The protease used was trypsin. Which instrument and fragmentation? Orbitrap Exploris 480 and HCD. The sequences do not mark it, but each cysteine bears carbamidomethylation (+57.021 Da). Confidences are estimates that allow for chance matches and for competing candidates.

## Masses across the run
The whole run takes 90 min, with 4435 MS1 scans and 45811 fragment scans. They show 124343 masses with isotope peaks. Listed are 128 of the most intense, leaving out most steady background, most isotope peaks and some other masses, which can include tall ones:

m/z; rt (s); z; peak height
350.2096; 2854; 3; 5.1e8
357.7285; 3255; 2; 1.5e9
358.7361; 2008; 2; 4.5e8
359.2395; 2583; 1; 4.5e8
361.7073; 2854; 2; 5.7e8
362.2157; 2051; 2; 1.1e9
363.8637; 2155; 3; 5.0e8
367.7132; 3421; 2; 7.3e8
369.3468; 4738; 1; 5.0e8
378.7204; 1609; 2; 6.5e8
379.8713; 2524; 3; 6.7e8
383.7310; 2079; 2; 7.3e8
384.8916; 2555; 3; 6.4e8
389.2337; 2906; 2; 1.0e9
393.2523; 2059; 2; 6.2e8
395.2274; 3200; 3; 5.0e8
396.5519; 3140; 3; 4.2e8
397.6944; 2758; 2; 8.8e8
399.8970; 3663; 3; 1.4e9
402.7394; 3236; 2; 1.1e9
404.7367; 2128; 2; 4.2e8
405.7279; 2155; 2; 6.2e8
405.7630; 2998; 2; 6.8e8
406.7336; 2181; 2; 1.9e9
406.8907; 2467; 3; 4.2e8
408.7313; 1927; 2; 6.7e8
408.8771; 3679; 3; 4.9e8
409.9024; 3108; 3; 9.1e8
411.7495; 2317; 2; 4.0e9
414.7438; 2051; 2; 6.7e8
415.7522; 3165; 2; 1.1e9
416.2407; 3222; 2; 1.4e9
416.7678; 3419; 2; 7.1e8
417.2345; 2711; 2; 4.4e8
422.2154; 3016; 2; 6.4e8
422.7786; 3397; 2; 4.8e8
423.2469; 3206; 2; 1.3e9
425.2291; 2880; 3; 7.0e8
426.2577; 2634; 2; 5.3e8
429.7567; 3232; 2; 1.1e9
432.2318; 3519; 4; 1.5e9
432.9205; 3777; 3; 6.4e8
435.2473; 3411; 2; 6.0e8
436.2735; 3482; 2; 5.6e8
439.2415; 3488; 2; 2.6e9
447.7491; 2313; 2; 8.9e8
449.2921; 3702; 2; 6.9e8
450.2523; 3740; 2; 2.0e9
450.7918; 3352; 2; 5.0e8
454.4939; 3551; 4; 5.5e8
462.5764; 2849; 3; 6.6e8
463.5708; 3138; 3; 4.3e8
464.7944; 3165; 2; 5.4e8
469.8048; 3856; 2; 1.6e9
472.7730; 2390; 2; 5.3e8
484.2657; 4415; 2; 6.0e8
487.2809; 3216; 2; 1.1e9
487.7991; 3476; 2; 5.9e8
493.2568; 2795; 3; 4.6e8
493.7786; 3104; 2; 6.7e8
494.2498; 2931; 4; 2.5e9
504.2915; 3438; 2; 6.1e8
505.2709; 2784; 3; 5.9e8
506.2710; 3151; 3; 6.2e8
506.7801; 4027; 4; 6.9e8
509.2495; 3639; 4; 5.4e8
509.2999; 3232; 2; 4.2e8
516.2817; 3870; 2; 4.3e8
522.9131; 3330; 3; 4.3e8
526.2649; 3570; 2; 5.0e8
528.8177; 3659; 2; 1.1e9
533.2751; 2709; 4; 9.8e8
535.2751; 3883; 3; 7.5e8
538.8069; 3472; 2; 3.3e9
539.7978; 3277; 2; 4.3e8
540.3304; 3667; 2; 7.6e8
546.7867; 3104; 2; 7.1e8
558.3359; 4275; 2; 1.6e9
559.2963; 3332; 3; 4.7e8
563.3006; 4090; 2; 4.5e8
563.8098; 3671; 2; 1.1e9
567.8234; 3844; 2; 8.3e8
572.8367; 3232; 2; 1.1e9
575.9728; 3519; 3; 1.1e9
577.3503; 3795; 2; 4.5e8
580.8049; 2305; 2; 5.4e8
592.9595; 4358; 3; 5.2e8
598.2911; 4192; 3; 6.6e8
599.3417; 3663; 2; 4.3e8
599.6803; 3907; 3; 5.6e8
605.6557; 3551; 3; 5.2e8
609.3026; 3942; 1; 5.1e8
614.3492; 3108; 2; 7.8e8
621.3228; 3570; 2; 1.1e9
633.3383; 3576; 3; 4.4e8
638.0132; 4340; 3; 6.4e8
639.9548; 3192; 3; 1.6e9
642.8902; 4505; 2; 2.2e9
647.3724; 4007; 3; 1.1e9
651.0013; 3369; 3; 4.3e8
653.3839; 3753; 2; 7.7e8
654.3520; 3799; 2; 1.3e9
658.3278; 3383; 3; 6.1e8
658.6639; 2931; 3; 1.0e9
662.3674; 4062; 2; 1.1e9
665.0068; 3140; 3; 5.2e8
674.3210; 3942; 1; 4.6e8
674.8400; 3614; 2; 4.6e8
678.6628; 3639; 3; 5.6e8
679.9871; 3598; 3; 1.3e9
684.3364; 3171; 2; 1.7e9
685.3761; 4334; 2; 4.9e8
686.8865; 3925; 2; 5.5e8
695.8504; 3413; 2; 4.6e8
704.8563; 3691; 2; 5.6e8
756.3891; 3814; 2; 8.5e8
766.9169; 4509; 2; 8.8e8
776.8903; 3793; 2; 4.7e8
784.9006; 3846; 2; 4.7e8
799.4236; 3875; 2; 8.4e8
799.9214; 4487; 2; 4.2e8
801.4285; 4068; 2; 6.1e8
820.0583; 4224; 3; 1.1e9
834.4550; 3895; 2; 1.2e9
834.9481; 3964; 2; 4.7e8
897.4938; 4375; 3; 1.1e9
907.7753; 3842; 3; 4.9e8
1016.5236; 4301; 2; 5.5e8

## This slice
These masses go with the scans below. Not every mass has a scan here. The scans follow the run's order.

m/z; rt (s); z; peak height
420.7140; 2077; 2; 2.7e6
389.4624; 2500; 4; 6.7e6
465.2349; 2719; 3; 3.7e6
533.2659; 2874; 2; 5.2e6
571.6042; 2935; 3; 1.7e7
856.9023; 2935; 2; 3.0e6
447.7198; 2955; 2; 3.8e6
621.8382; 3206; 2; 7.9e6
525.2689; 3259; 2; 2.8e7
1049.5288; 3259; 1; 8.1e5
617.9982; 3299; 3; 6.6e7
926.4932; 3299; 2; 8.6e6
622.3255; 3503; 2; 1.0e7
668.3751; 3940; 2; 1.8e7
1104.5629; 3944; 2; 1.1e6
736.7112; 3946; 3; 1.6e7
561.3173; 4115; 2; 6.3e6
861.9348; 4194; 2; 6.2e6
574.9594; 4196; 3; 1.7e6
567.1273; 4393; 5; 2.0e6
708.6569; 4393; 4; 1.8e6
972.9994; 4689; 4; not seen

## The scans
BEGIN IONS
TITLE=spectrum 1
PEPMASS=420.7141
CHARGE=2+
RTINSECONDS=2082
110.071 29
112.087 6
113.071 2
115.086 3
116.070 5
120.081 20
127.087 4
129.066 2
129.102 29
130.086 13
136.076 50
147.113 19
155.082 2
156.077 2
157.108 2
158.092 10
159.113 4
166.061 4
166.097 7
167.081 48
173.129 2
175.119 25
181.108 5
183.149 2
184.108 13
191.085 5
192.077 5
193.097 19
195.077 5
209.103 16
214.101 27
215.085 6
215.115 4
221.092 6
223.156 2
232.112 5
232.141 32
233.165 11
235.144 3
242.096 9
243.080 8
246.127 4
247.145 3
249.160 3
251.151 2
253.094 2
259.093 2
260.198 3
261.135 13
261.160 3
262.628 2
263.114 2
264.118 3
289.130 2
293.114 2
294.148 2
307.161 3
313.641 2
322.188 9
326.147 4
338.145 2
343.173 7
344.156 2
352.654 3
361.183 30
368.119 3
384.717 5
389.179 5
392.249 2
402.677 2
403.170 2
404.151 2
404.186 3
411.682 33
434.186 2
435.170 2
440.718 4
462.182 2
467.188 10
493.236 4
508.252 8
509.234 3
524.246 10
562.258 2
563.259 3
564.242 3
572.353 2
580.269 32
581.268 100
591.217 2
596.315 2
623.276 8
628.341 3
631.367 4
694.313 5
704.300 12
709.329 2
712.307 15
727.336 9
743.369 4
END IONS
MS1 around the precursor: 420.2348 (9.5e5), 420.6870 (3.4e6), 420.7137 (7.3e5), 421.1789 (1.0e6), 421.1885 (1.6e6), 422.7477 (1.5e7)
Shortlist: unidentified

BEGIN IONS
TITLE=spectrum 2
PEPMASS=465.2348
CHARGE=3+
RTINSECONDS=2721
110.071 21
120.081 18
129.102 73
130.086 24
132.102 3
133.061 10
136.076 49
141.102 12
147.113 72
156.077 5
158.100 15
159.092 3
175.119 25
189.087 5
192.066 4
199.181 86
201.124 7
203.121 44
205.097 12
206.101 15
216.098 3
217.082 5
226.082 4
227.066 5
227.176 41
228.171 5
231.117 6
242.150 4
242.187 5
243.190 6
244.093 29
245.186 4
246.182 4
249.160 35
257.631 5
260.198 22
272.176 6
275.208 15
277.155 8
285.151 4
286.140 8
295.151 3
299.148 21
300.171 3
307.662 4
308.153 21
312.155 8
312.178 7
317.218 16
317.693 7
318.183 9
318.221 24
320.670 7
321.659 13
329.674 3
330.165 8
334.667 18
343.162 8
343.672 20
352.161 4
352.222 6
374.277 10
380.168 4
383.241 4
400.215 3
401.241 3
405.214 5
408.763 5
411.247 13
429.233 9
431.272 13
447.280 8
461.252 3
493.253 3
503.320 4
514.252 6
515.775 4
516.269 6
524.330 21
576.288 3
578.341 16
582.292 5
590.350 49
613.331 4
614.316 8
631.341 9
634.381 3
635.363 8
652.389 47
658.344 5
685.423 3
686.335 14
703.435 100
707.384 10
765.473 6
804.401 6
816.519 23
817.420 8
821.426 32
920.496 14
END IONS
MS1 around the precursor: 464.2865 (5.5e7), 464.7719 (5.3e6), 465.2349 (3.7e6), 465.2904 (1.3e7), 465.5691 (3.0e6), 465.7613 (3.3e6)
Shortlist:
1. MVDQVNEFGAKR [90%]
Fragment annotation:
120.081	imm F
175.119	y1
203.121	a2
231.117	b2
431.272	y4
515.775	y9-H2O^2
516.269	y9-NH3^2
578.341	y5
582.292	y10^2
707.384	y6
804.401	y7-NH3
821.426	y7
920.496	y8
Further peaks fit a co-eluting peptide: YLQIVHR, charge 2, m/z 464.77; its peaks: b2 277.155, y2 312.178, b3 405.214, y3 411.247, y4 524.330, y5 652.389, y6 765.473

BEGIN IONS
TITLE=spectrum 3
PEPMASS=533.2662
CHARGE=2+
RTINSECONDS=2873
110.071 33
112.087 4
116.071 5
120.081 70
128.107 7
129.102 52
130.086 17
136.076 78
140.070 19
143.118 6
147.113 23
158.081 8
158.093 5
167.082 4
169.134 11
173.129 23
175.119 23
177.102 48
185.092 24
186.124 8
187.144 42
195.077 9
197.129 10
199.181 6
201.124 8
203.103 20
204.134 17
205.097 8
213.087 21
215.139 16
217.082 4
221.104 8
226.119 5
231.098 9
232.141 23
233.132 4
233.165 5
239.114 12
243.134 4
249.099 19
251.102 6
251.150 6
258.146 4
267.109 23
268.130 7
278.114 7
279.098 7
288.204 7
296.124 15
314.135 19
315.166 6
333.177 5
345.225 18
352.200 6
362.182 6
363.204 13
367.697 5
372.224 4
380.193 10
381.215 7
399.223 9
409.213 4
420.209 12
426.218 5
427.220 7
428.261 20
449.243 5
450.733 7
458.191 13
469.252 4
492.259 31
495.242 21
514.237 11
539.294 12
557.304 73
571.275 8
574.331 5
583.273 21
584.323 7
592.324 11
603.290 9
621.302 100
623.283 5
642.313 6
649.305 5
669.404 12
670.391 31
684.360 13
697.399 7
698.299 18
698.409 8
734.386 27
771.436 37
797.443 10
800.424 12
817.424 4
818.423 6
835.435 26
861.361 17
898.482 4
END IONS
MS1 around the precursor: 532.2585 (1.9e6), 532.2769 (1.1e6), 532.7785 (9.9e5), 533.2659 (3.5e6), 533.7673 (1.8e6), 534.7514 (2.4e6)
Shortlist:
1. ETTIEM[+15.9949]LGR [99%]
Fragment annotation:
112.087	imm R-NH3
158.093	y1-NH3
175.119	y1
203.103	a2
213.087	b2-H2O
231.098	b2
232.141	y2
314.135	b3-H2O
345.225	y3
367.697	y6^2
409.213	y7-H2O^2
427.220	b4-H2O
428.261	y4-CH4SO
492.259	y4
557.304	y5-CH4SO
603.290	y5-H2O
621.302	y5
670.391	y6-CH4SO
734.386	y6
771.436	y7-CH4SO
817.424	y7-H2O
835.435	y7

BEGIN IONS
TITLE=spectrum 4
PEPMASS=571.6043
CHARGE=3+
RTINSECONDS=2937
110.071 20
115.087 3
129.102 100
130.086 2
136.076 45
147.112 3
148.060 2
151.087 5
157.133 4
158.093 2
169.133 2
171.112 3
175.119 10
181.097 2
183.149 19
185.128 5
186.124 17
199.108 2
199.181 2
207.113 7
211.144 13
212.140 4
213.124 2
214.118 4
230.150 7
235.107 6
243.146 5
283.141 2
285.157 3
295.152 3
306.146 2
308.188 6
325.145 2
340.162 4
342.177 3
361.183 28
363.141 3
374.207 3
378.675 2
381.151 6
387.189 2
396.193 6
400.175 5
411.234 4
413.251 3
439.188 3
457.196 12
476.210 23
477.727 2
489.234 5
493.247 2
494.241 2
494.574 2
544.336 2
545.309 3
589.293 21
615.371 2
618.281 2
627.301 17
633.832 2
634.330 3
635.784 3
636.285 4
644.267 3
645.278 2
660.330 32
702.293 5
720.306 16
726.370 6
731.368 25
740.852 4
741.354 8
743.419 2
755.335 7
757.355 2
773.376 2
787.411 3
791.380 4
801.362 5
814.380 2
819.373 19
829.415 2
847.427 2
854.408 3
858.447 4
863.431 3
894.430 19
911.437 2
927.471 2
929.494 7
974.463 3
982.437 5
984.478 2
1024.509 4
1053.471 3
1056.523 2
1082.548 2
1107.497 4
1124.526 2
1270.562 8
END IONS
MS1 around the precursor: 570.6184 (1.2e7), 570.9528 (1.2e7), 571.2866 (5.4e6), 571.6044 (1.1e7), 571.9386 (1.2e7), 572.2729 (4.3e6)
Shortlist:
1. ENHPGQGVYAAIDGER [99%]
Fragment annotation:
110.071	imm H
136.076	imm Y
157.133	int(AI-CO)
158.093	y1-NH3
175.119	y1
181.097	y3^2
185.128	int(AI)
207.113	int(YA-CO)
235.107	int(YA)
283.141	int(PGQ)
285.157	int(QGV)
295.152	y5^2
306.146	int(YAA)
340.162	int(PGQG)
342.177	int(GQGV)
361.183	y3
363.141	b3-H2O
381.151	b3
476.210	y4
589.293	y5
645.278	b6-H2O
660.330	y6
702.293	b7-H2O
720.306	b7
731.368	y7
791.380	a8
801.362	b8-H2O
819.373	b8
894.430	y8
982.437	b9
1053.471	b10

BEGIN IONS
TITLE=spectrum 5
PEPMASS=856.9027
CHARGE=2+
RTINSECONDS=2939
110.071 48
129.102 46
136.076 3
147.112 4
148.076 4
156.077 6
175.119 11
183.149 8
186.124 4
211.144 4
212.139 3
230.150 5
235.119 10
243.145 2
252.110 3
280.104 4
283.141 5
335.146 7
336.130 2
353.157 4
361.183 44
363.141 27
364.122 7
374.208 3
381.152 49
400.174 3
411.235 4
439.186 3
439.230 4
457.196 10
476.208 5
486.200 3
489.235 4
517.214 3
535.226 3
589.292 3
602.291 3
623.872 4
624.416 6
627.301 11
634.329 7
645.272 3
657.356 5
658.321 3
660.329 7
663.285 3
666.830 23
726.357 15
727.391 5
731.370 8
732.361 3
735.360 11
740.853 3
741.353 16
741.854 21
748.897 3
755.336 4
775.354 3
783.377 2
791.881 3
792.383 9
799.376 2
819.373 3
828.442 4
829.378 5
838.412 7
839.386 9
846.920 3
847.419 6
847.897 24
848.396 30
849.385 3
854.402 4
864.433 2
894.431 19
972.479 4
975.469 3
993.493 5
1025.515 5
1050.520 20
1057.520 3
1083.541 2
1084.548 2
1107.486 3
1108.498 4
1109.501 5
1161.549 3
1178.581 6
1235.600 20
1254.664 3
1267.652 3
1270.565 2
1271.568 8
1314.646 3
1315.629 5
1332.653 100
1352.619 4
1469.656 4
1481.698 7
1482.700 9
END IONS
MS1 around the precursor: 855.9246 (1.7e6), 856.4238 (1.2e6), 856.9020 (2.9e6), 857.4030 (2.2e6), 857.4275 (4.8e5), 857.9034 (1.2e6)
Same neutral mass as scan 4, at another charge and at about the same time. Shared peaks include scan 4's b8, y1, y3, y4, y5, y6, y7 and y8.
Shortlist:
1. ENHPGQGVYAAIDGER [99%]
Fragment annotation:
110.071	imm H
136.076	imm Y
175.119	y1
235.119	int(HP)
252.110	int(NH)
283.141	int(PGQ)
353.157	a3
361.183	y3
363.141	b3-H2O
364.122	b3-NH3
381.152	b3
439.230	int(PGQGV)
476.208	y4
517.214	b5-H2O
535.226	b5
589.292	y5
602.291	int(PGQGVY)
645.272	b6-H2O
658.321	y13-NH3^2
660.329	y6
663.285	b6
666.830	y13^2
726.357	y14-H2O^2
731.370	y7
735.360	y14^2
783.377	y15-H2O^2
792.383	y15^2
819.373	b8
847.897	p-H2O^2
848.396	p-NH3^2
894.431	y8
993.493	y9
1050.520	y10
1107.486	b11-NH3
1108.498	b11-NH3 isotope
1109.501	b11-NH3 2nd isotope
1161.549	y11-NH3
1178.581	y11
1235.600	y12
1314.646	y13-H2O
1315.629	y13-NH3
1332.653	y13
1352.619	b13

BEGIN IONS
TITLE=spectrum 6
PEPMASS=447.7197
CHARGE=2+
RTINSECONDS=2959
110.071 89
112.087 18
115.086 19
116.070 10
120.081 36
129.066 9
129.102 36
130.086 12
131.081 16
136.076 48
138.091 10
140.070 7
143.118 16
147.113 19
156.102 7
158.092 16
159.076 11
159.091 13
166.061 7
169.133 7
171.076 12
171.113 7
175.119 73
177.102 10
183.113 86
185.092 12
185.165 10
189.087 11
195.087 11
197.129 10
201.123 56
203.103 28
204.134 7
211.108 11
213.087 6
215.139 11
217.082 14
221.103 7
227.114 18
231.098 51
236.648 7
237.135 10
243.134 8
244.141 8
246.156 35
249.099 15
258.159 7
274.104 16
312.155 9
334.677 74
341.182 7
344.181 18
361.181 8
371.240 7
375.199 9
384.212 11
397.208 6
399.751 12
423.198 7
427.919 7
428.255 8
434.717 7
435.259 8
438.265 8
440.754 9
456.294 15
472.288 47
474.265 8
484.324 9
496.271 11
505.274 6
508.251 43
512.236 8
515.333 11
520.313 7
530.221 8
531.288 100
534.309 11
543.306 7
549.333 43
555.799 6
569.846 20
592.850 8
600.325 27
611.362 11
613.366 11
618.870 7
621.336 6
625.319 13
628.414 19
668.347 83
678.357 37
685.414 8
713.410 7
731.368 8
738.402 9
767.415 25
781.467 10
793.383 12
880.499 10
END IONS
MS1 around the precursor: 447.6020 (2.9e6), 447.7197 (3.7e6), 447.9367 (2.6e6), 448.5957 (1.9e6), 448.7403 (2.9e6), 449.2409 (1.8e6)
Shortlist:
1. TDGIFGER [90%]
Fragment annotation:
112.087	imm R-NH3
120.081	imm F
158.092	y1-NH3
175.119	y1
189.087	a2
217.082	b2
274.104	b3
361.181	y3
508.251	y4
621.336	y5
678.357	y6
793.383	y7
Further peaks fit a co-eluting peptide: EVTELVHGVEAR, charge 3, m/z 446.91; its peaks: y2 246.156, y3 375.199, y4 474.265, y5 531.288, y6 668.347, y7 767.415, y8 880.499

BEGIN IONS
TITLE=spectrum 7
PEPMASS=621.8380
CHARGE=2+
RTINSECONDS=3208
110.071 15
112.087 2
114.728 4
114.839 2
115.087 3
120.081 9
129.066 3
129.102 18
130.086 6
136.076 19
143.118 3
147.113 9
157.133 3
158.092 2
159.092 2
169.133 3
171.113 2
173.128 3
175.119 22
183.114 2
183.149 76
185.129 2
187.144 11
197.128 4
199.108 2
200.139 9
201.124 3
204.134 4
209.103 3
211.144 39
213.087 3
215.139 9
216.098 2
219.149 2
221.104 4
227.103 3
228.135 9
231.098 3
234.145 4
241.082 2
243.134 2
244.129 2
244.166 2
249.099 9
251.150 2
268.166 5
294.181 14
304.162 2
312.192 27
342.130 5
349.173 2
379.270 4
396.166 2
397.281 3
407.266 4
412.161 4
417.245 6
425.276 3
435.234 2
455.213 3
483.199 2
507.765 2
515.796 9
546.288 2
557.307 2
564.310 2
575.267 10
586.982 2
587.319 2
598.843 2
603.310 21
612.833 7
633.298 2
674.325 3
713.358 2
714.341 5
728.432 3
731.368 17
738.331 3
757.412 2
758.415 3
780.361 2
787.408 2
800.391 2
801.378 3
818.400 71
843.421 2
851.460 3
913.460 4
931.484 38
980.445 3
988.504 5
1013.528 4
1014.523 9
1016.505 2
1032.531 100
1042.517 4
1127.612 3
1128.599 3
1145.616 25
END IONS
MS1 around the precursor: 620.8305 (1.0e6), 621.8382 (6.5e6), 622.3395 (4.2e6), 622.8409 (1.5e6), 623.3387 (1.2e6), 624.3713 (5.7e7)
Shortlist:
1. PLTLSQGELER [99%]
Fragment annotation:
112.087	imm R-NH3
158.092	y1-NH3
173.128	int(LS-CO)
175.119	y1
183.114	int(LS-H2O)
183.149	a2
187.144	int(LT-CO)
197.128	int(LT-H2O)
201.124	int(LS)
211.144	b2
215.139	int(LT)
216.098	int(SQ)
243.134	int(EL)
294.181	b3-H2O
304.162	y2
312.192	b3
397.281	a4
407.266	b4-H2O
417.245	y3
425.276	b4
507.765	y9-H2O^2
546.288	y4
564.310	y10-H2O^2
603.310	y5
612.833	p-H2O^2
713.358	y6-H2O
714.341	y6-NH3
731.368	y6
800.391	y7-H2O
801.378	y7-NH3
818.400	y7
931.484	y8
1014.523	y9-H2O
1032.531	y9
1127.612	y10-H2O
1128.599	y10-NH3
1145.616	y10

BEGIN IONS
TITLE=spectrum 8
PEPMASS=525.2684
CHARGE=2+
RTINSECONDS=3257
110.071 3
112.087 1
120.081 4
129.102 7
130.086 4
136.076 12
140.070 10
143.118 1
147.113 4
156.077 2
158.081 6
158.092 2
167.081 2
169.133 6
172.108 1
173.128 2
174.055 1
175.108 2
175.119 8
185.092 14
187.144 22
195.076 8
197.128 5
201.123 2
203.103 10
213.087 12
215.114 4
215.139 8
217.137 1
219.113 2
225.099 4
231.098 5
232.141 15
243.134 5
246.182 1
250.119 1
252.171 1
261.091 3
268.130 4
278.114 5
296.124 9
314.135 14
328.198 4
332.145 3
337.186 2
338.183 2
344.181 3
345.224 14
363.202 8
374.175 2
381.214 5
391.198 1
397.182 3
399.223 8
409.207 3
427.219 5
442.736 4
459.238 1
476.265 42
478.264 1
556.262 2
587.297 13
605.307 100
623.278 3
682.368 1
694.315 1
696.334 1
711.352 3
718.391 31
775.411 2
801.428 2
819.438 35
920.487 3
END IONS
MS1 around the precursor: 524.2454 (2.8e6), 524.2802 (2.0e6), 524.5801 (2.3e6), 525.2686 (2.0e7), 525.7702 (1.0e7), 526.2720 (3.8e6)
Relative to scan 3, the neutral mass is about 16.00 Da lighter. The peaks in common include that scan's b2, y1, y2 and y3. Shifted by that mass: that scan's y4 to 476.265, y5 to 605.307, y6 to 718.391, y7 to 819.438.
Shortlist:
1. ETTIEMLGR [99%]
Fragment annotation:
112.087	imm R-NH3
158.092	y1-NH3
175.119	y1
187.144	int(TI-CO)
197.128	int(TI-H2O)
203.103	a2
213.087	b2-H2O
215.114	y2-NH3
215.139	int(TI)
231.098	b2
232.141	y2
243.134	int(IE)
261.091	int(EM)
314.135	b3-H2O
328.198	y3-NH3
332.145	b3
344.181	int(TIE)
345.224	y3
374.175	int(IEM)
427.219	b4-H2O
459.238	y4-NH3
476.265	y4
556.262	b5-H2O
587.297	y5-H2O
605.307	y5
718.391	y6
801.428	y7-H2O
819.438	y7
920.487	y8

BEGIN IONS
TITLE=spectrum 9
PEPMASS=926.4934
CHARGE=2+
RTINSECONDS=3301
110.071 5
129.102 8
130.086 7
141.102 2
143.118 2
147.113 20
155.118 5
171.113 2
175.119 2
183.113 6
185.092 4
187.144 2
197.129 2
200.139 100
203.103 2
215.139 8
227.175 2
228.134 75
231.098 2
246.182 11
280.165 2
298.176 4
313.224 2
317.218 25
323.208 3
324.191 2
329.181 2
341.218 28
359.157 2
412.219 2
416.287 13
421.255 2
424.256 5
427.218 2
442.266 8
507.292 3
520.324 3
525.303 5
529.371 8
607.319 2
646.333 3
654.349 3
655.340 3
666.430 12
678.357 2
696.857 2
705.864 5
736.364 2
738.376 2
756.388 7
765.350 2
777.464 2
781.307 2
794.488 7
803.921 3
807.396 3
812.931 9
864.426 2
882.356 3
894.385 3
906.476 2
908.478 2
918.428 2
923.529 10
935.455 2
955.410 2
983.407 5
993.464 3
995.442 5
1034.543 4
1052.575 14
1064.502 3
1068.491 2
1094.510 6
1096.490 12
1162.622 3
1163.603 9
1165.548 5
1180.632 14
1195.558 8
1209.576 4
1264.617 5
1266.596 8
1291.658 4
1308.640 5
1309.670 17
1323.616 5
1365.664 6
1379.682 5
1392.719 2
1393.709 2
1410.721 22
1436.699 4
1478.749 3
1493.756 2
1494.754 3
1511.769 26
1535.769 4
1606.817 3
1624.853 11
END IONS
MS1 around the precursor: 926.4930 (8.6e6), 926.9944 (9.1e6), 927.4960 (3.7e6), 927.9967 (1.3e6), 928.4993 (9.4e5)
Shortlist:
1. NILTTEQEEQHLVAVK [99%]
Fragment annotation:
110.071	imm H
129.102	y1-H2O
130.086	y1-NH3
143.118	int(VA-CO)
147.113	y1
171.113	int(VA)
185.092	int(TT-H2O)
187.144	int(LT-CO)
197.129	int(LT-H2O)
200.139	a2
203.103	int(TT)
215.139	int(LT)
227.175	int(IL)
228.134	b2
231.098	int(TE)
246.182	y2
313.224	a3
317.218	y3
323.208	b3-H2O
324.191	b3-NH3
341.218	b3
359.157	int(TEQ)
416.287	y4
421.255	int(HLVA)
424.256	b4-H2O
442.266	b4
525.303	b5-H2O
529.371	y5
646.333	y11-H2O^2
654.349	b6-H2O
655.340	y11^2
666.430	y6
696.857	y12-H2O^2
705.864	y12^2
756.388	y13^2
777.464	y7-NH3
794.488	y7
812.931	y14^2
923.529	y8
1052.575	y9
1162.622	y10-H2O
1163.603	y10-NH3
1180.632	y10
1291.658	y11-H2O
1309.670	y11
1323.616	b11
1392.719	y12-H2O
1410.721	y12
1436.699	b12
1493.756	y13-H2O
1494.754	y13-NH3
1511.769	y13
1535.769	b13
1606.817	b14
1624.853	y14

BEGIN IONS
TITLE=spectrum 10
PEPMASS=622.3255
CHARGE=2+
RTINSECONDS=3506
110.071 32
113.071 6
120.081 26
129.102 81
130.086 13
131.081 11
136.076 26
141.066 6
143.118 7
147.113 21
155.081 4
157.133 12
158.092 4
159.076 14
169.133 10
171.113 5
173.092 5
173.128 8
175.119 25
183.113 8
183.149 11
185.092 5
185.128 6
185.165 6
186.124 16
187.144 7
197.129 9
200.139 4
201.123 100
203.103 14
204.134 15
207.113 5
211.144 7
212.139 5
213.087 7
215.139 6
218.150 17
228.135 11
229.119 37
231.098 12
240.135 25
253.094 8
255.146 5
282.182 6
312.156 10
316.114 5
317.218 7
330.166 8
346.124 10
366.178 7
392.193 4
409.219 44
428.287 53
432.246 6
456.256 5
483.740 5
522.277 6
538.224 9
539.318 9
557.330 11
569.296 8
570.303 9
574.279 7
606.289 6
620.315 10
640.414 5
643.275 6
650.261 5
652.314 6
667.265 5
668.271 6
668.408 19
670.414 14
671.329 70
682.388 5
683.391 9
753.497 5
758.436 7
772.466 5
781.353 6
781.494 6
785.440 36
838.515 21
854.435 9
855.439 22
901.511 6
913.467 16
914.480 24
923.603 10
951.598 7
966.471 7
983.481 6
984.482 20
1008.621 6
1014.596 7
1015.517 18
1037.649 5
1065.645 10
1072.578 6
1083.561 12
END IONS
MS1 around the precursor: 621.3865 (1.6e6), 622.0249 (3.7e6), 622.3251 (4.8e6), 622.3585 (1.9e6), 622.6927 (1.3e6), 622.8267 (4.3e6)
Shortlist:
1. DLTEDIEPIAK [99%]
Fragment annotation:
129.102	y1-H2O
130.086	y1-NH3
147.113	y1
200.139	y2-H2O
201.123	a2
218.150	y2
229.119	b2
282.182	int(PIA)
312.156	b3-H2O
330.166	b3
346.124	int(TED)
428.287	y4
539.318	y5-H2O
557.330	y5
670.414	y6
785.440	y7
914.480	y8
Further peaks fit a co-eluting peptide: ALRDIVIGLGGKPNGMPR, charge 3, m/z 622.03; its peaks: y1 175.119, b2 185.128, b4 456.256, y5 574.279, b6 668.408, y6 671.329, b7 781.494, b8 838.515, y9 913.467, b9 951.598, b10 1008.621, b11 1065.645

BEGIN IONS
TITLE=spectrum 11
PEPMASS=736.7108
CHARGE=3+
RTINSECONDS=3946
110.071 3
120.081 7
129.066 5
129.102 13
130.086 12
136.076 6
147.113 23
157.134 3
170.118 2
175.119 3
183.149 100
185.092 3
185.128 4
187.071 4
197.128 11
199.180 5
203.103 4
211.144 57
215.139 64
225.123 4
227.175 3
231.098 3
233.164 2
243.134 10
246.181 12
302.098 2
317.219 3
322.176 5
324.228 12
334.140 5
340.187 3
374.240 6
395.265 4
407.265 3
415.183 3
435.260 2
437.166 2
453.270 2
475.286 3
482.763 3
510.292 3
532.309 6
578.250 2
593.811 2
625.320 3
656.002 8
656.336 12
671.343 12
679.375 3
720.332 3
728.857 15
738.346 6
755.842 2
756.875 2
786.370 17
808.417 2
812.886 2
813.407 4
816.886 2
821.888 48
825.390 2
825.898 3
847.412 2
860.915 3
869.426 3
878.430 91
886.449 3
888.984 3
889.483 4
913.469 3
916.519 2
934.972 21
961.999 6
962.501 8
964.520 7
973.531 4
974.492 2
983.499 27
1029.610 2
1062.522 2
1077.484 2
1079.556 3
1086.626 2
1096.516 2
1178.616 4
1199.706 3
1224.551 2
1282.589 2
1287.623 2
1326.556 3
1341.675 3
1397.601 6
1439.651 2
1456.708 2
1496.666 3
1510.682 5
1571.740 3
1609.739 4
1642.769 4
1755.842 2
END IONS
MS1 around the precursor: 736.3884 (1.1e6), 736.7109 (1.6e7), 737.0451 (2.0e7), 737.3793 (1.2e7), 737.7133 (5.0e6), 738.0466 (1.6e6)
Shortlist:
1. EIPIIADDYVDREFGTGAVK [99%]
Fragment annotation:
120.081	imm F
129.066	int(GA)
129.102	y1-H2O
130.086	y1-NH3
136.076	imm Y
147.113	y1
157.134	int(IA-CO)
183.149	int(IP-CO)
185.128	int(IA)
187.071	int(AD)
199.180	int(II-CO)
211.144	int(IP)
215.139	a2
225.123	b2-H2O
227.175	int(II)
243.134	b2
246.181	y2
302.098	int(ADD)
317.219	y3
322.176	b3-H2O
324.228	int(IPI)
334.140	int(EFG)
340.187	b3
374.240	y4
395.265	int(PIIA)
415.183	int(IADD)
435.260	b4-H2O
453.270	b4
475.286	y5
482.763	y9^2
510.292	int(PIIAD)
532.309	y6
625.320	int(PIIADD)
656.002	y18^3
656.336	y18^3 isotope
671.343	y12^2
679.375	y7
728.857	y13^2
786.370	y14^2
808.417	y8
812.886	y15-H2O^2
821.888	y15^2
869.426	y16-H2O^2
878.430	y16^2
934.972	y17^2
964.520	y9
974.492	y18-H2O^2
983.499	y18^2
1062.522	y10-NH3
1079.556	y10
1178.616	y11
1341.675	y12
1456.708	y13
1571.740	y14
1642.769	y15
1755.842	y16

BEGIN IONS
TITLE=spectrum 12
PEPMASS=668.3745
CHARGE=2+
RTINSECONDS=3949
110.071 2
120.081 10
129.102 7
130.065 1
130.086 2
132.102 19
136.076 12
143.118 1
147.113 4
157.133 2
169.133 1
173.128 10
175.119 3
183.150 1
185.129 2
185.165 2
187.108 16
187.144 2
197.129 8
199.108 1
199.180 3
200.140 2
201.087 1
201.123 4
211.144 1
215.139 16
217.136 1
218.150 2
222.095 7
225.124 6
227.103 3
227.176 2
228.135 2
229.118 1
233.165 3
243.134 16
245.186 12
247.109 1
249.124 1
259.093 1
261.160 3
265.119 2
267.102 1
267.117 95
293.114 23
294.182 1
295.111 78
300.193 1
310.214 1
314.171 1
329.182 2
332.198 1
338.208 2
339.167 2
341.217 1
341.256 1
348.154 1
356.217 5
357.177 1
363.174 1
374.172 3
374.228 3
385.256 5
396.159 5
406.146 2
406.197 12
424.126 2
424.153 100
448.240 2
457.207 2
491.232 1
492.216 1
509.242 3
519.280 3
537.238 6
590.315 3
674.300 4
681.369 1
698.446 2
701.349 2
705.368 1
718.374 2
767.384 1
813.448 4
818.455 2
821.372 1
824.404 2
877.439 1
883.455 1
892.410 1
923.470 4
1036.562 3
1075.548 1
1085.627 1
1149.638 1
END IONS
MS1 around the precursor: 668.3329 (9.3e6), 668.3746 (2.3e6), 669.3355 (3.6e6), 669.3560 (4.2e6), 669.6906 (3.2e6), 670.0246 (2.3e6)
Shortlist:
1. AFPHNSIGVILPA [30%]
Fragment annotation:
110.071	imm H
120.081	imm F
187.108	y2
300.193	y3
767.384	b7
824.404	b8
923.470	b9
1036.562	b10
1149.638	b11

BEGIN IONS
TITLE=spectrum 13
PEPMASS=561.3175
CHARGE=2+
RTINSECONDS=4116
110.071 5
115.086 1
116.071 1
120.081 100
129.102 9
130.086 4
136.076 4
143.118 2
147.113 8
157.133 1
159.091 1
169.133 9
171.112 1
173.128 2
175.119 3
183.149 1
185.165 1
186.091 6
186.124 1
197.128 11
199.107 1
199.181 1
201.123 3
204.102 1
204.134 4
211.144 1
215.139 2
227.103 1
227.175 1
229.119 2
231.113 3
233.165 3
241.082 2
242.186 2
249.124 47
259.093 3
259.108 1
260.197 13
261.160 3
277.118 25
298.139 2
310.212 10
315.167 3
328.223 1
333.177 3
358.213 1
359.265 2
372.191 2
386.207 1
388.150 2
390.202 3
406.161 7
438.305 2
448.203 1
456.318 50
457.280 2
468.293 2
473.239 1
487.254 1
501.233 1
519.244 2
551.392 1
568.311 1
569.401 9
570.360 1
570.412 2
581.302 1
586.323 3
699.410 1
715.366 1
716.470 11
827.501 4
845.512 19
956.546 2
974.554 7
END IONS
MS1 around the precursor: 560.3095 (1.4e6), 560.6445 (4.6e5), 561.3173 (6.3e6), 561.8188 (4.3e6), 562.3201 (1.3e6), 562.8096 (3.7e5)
Shortlist:
1. FEEFLPVLK [99%]
Fragment annotation:
120.081	imm F
129.102	y1-H2O
130.086	y1-NH3
147.113	y1
169.133	int(PV-CO)
183.149	int(LP-CO)
197.128	int(PV)
211.144	int(LP)
233.165	int(FL-CO)
241.082	int(EE-H2O)
242.186	y2-H2O
249.124	a2
259.093	int(EE)
259.108	b2-H2O
260.197	y2
261.160	int(FL)
277.118	b2
310.212	int(LPV)
358.213	int(FLP)
359.265	y3
372.191	int(EFL-H2O)
388.150	b3-H2O
390.202	int(EFL)
406.161	b3
438.305	y4-H2O
456.318	y4
457.280	int(FLPV)
487.254	int(EFLP)
519.244	int(EEFL)
569.401	y5
716.470	y6
827.501	y7-H2O
845.512	y7
956.546	y8-H2O
974.554	y8

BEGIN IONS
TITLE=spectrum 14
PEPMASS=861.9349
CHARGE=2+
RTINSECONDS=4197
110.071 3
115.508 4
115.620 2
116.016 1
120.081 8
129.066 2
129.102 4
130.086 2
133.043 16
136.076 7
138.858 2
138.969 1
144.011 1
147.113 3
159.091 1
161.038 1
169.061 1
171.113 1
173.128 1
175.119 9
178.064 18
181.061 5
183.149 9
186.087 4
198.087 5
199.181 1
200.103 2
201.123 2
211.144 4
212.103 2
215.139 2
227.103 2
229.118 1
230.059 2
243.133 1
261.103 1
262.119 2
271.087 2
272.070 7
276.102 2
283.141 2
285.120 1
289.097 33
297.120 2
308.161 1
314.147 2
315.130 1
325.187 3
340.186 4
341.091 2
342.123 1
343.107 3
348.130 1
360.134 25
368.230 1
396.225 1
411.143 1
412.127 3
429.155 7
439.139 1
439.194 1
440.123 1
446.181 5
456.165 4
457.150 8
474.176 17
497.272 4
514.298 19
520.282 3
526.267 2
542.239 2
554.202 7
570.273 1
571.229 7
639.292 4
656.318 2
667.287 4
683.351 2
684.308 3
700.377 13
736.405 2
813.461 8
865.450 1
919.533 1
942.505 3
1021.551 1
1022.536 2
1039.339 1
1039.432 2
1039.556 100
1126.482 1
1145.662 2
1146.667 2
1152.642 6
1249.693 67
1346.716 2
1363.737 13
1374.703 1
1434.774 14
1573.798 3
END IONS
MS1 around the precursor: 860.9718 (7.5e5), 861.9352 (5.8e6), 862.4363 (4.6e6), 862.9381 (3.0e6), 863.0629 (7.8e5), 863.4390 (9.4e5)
Shortlist:
1. CQANPIPEIWPIER [99%]
Fragment annotation:
133.043	a1
159.091	imm W
175.119	y1
183.149	int(PI-CO)
186.087	int(AN)
200.103	int(QA)
211.144	int(PI)
212.103	int(NP)
215.139	int(EI-CO)
227.103	int(PE)
243.133	int(EI)
261.103	a2
271.087	b2-H2O
272.070	b2-NH3
283.141	int(ANP)
289.097	b2
314.147	int(QAN)
325.187	int(NPI)
340.186	int(IPE)
342.123	b3-H2O
343.107	b3-NH3
360.134	b3
396.225	int(ANPI)
446.181	a4
456.165	b4-H2O
457.150	b4-NH3
474.176	b4
497.272	y4-NH3
514.298	y4
520.282	y8^2
526.267	int(PEIW)
554.202	b5-NH3
571.229	b5
656.318	a6
667.287	b6-NH3
683.351	y5-NH3
684.308	b6
700.377	y5
736.405	int(PIPEIW)
813.461	y6
942.505	y7
1021.551	y8-H2O
1022.536	y8-NH3
1039.556	y8
1152.642	y9
1249.693	y10
1346.716	y11-NH3
1363.737	y11
1434.774	y12

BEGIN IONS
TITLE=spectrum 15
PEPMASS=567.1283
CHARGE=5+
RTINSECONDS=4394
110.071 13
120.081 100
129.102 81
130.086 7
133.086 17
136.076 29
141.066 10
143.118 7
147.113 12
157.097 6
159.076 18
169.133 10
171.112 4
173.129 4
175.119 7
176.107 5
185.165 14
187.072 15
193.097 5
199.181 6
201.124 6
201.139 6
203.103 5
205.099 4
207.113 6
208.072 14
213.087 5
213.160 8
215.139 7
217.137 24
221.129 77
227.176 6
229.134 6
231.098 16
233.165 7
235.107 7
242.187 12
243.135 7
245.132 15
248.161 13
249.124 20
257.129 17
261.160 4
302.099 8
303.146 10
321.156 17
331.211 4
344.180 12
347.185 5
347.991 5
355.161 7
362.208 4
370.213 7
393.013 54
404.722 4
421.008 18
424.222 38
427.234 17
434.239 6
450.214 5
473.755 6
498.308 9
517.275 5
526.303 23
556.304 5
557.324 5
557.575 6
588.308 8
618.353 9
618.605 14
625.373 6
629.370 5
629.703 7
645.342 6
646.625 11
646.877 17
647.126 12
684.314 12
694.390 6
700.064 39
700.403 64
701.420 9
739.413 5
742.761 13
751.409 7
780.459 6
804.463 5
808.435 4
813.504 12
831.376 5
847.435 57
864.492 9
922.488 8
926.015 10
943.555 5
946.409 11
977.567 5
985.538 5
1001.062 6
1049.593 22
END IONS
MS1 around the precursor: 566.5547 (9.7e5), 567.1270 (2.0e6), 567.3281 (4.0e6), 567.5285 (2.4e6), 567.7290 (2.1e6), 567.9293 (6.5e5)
Shortlist:
1. TFIMLKPDAVQRGLVGQIIARFETK [90%]
Fragment annotation:
120.081	imm F
129.102	y1-H2O
130.086	y1-NH3
147.113	y1
221.129	a2
248.161	y2
249.124	b2
362.208	b3
473.755	b8^2
557.324	b15^3
629.370	y17^3
629.703	y17^3 isotope
700.064	y19^3
700.403	y19^3 isotope
742.761	y20^3
751.409	y6
780.459	y21^3
864.492	y7
943.555	y17^2
977.567	y8
1001.062	y18^2
1049.593	y19^2

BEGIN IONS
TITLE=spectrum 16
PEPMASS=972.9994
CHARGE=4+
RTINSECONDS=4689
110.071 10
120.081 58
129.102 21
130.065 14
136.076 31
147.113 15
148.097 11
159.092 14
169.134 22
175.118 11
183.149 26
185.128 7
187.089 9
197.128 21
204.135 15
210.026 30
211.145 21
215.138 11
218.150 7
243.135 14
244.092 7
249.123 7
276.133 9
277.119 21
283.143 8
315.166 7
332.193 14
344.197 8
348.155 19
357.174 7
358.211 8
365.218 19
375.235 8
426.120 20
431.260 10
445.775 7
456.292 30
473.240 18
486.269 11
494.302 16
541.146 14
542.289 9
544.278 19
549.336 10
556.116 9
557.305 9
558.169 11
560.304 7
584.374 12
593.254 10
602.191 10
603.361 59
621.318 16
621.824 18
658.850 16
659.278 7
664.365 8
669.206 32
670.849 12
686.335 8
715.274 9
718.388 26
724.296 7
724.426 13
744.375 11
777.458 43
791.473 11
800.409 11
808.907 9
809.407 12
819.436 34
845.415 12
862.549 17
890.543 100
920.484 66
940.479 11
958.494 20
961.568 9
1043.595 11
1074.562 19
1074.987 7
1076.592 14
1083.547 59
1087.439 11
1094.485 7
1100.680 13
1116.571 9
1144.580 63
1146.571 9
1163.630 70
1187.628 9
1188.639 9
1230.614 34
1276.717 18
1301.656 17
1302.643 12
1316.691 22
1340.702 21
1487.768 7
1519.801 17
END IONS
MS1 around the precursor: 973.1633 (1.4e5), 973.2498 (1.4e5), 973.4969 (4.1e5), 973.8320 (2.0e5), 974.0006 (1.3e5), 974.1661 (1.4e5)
Shortlist: no confident match

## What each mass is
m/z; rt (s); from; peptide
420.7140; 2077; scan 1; unlabelled
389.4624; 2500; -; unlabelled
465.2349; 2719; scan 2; MVDQVNEFGAKR
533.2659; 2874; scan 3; ETTIEM[+15.9949]LGR
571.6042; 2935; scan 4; ENHPGQGVYAAIDGER
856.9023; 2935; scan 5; ENHPGQGVYAAIDGER
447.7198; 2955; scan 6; TDGIFGER
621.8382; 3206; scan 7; PLTLSQGELER
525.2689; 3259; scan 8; ETTIEMLGR
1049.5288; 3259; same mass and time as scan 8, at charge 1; ETTIEMLGR
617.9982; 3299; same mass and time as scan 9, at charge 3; NILTTEQEEQHLVAVK
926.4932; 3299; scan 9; NILTTEQEEQHLVAVK
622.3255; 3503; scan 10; DLTEDIEPIAK
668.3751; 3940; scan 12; AFPHNSIGVILPA (only a guess)
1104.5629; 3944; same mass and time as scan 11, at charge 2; EIPIIADDYVDREFGTGAVK
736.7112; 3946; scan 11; EIPIIADDYVDREFGTGAVK
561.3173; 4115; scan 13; FEEFLPVLK
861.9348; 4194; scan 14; CQANPIPEIWPIER
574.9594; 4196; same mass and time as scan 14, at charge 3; CQANPIPEIWPIER
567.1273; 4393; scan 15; TFIMLKPDAVQRGLVGQIIARFETK
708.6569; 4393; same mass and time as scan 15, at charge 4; TFIMLKPDAVQRGLVGQIIARFETK
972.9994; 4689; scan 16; unlabelled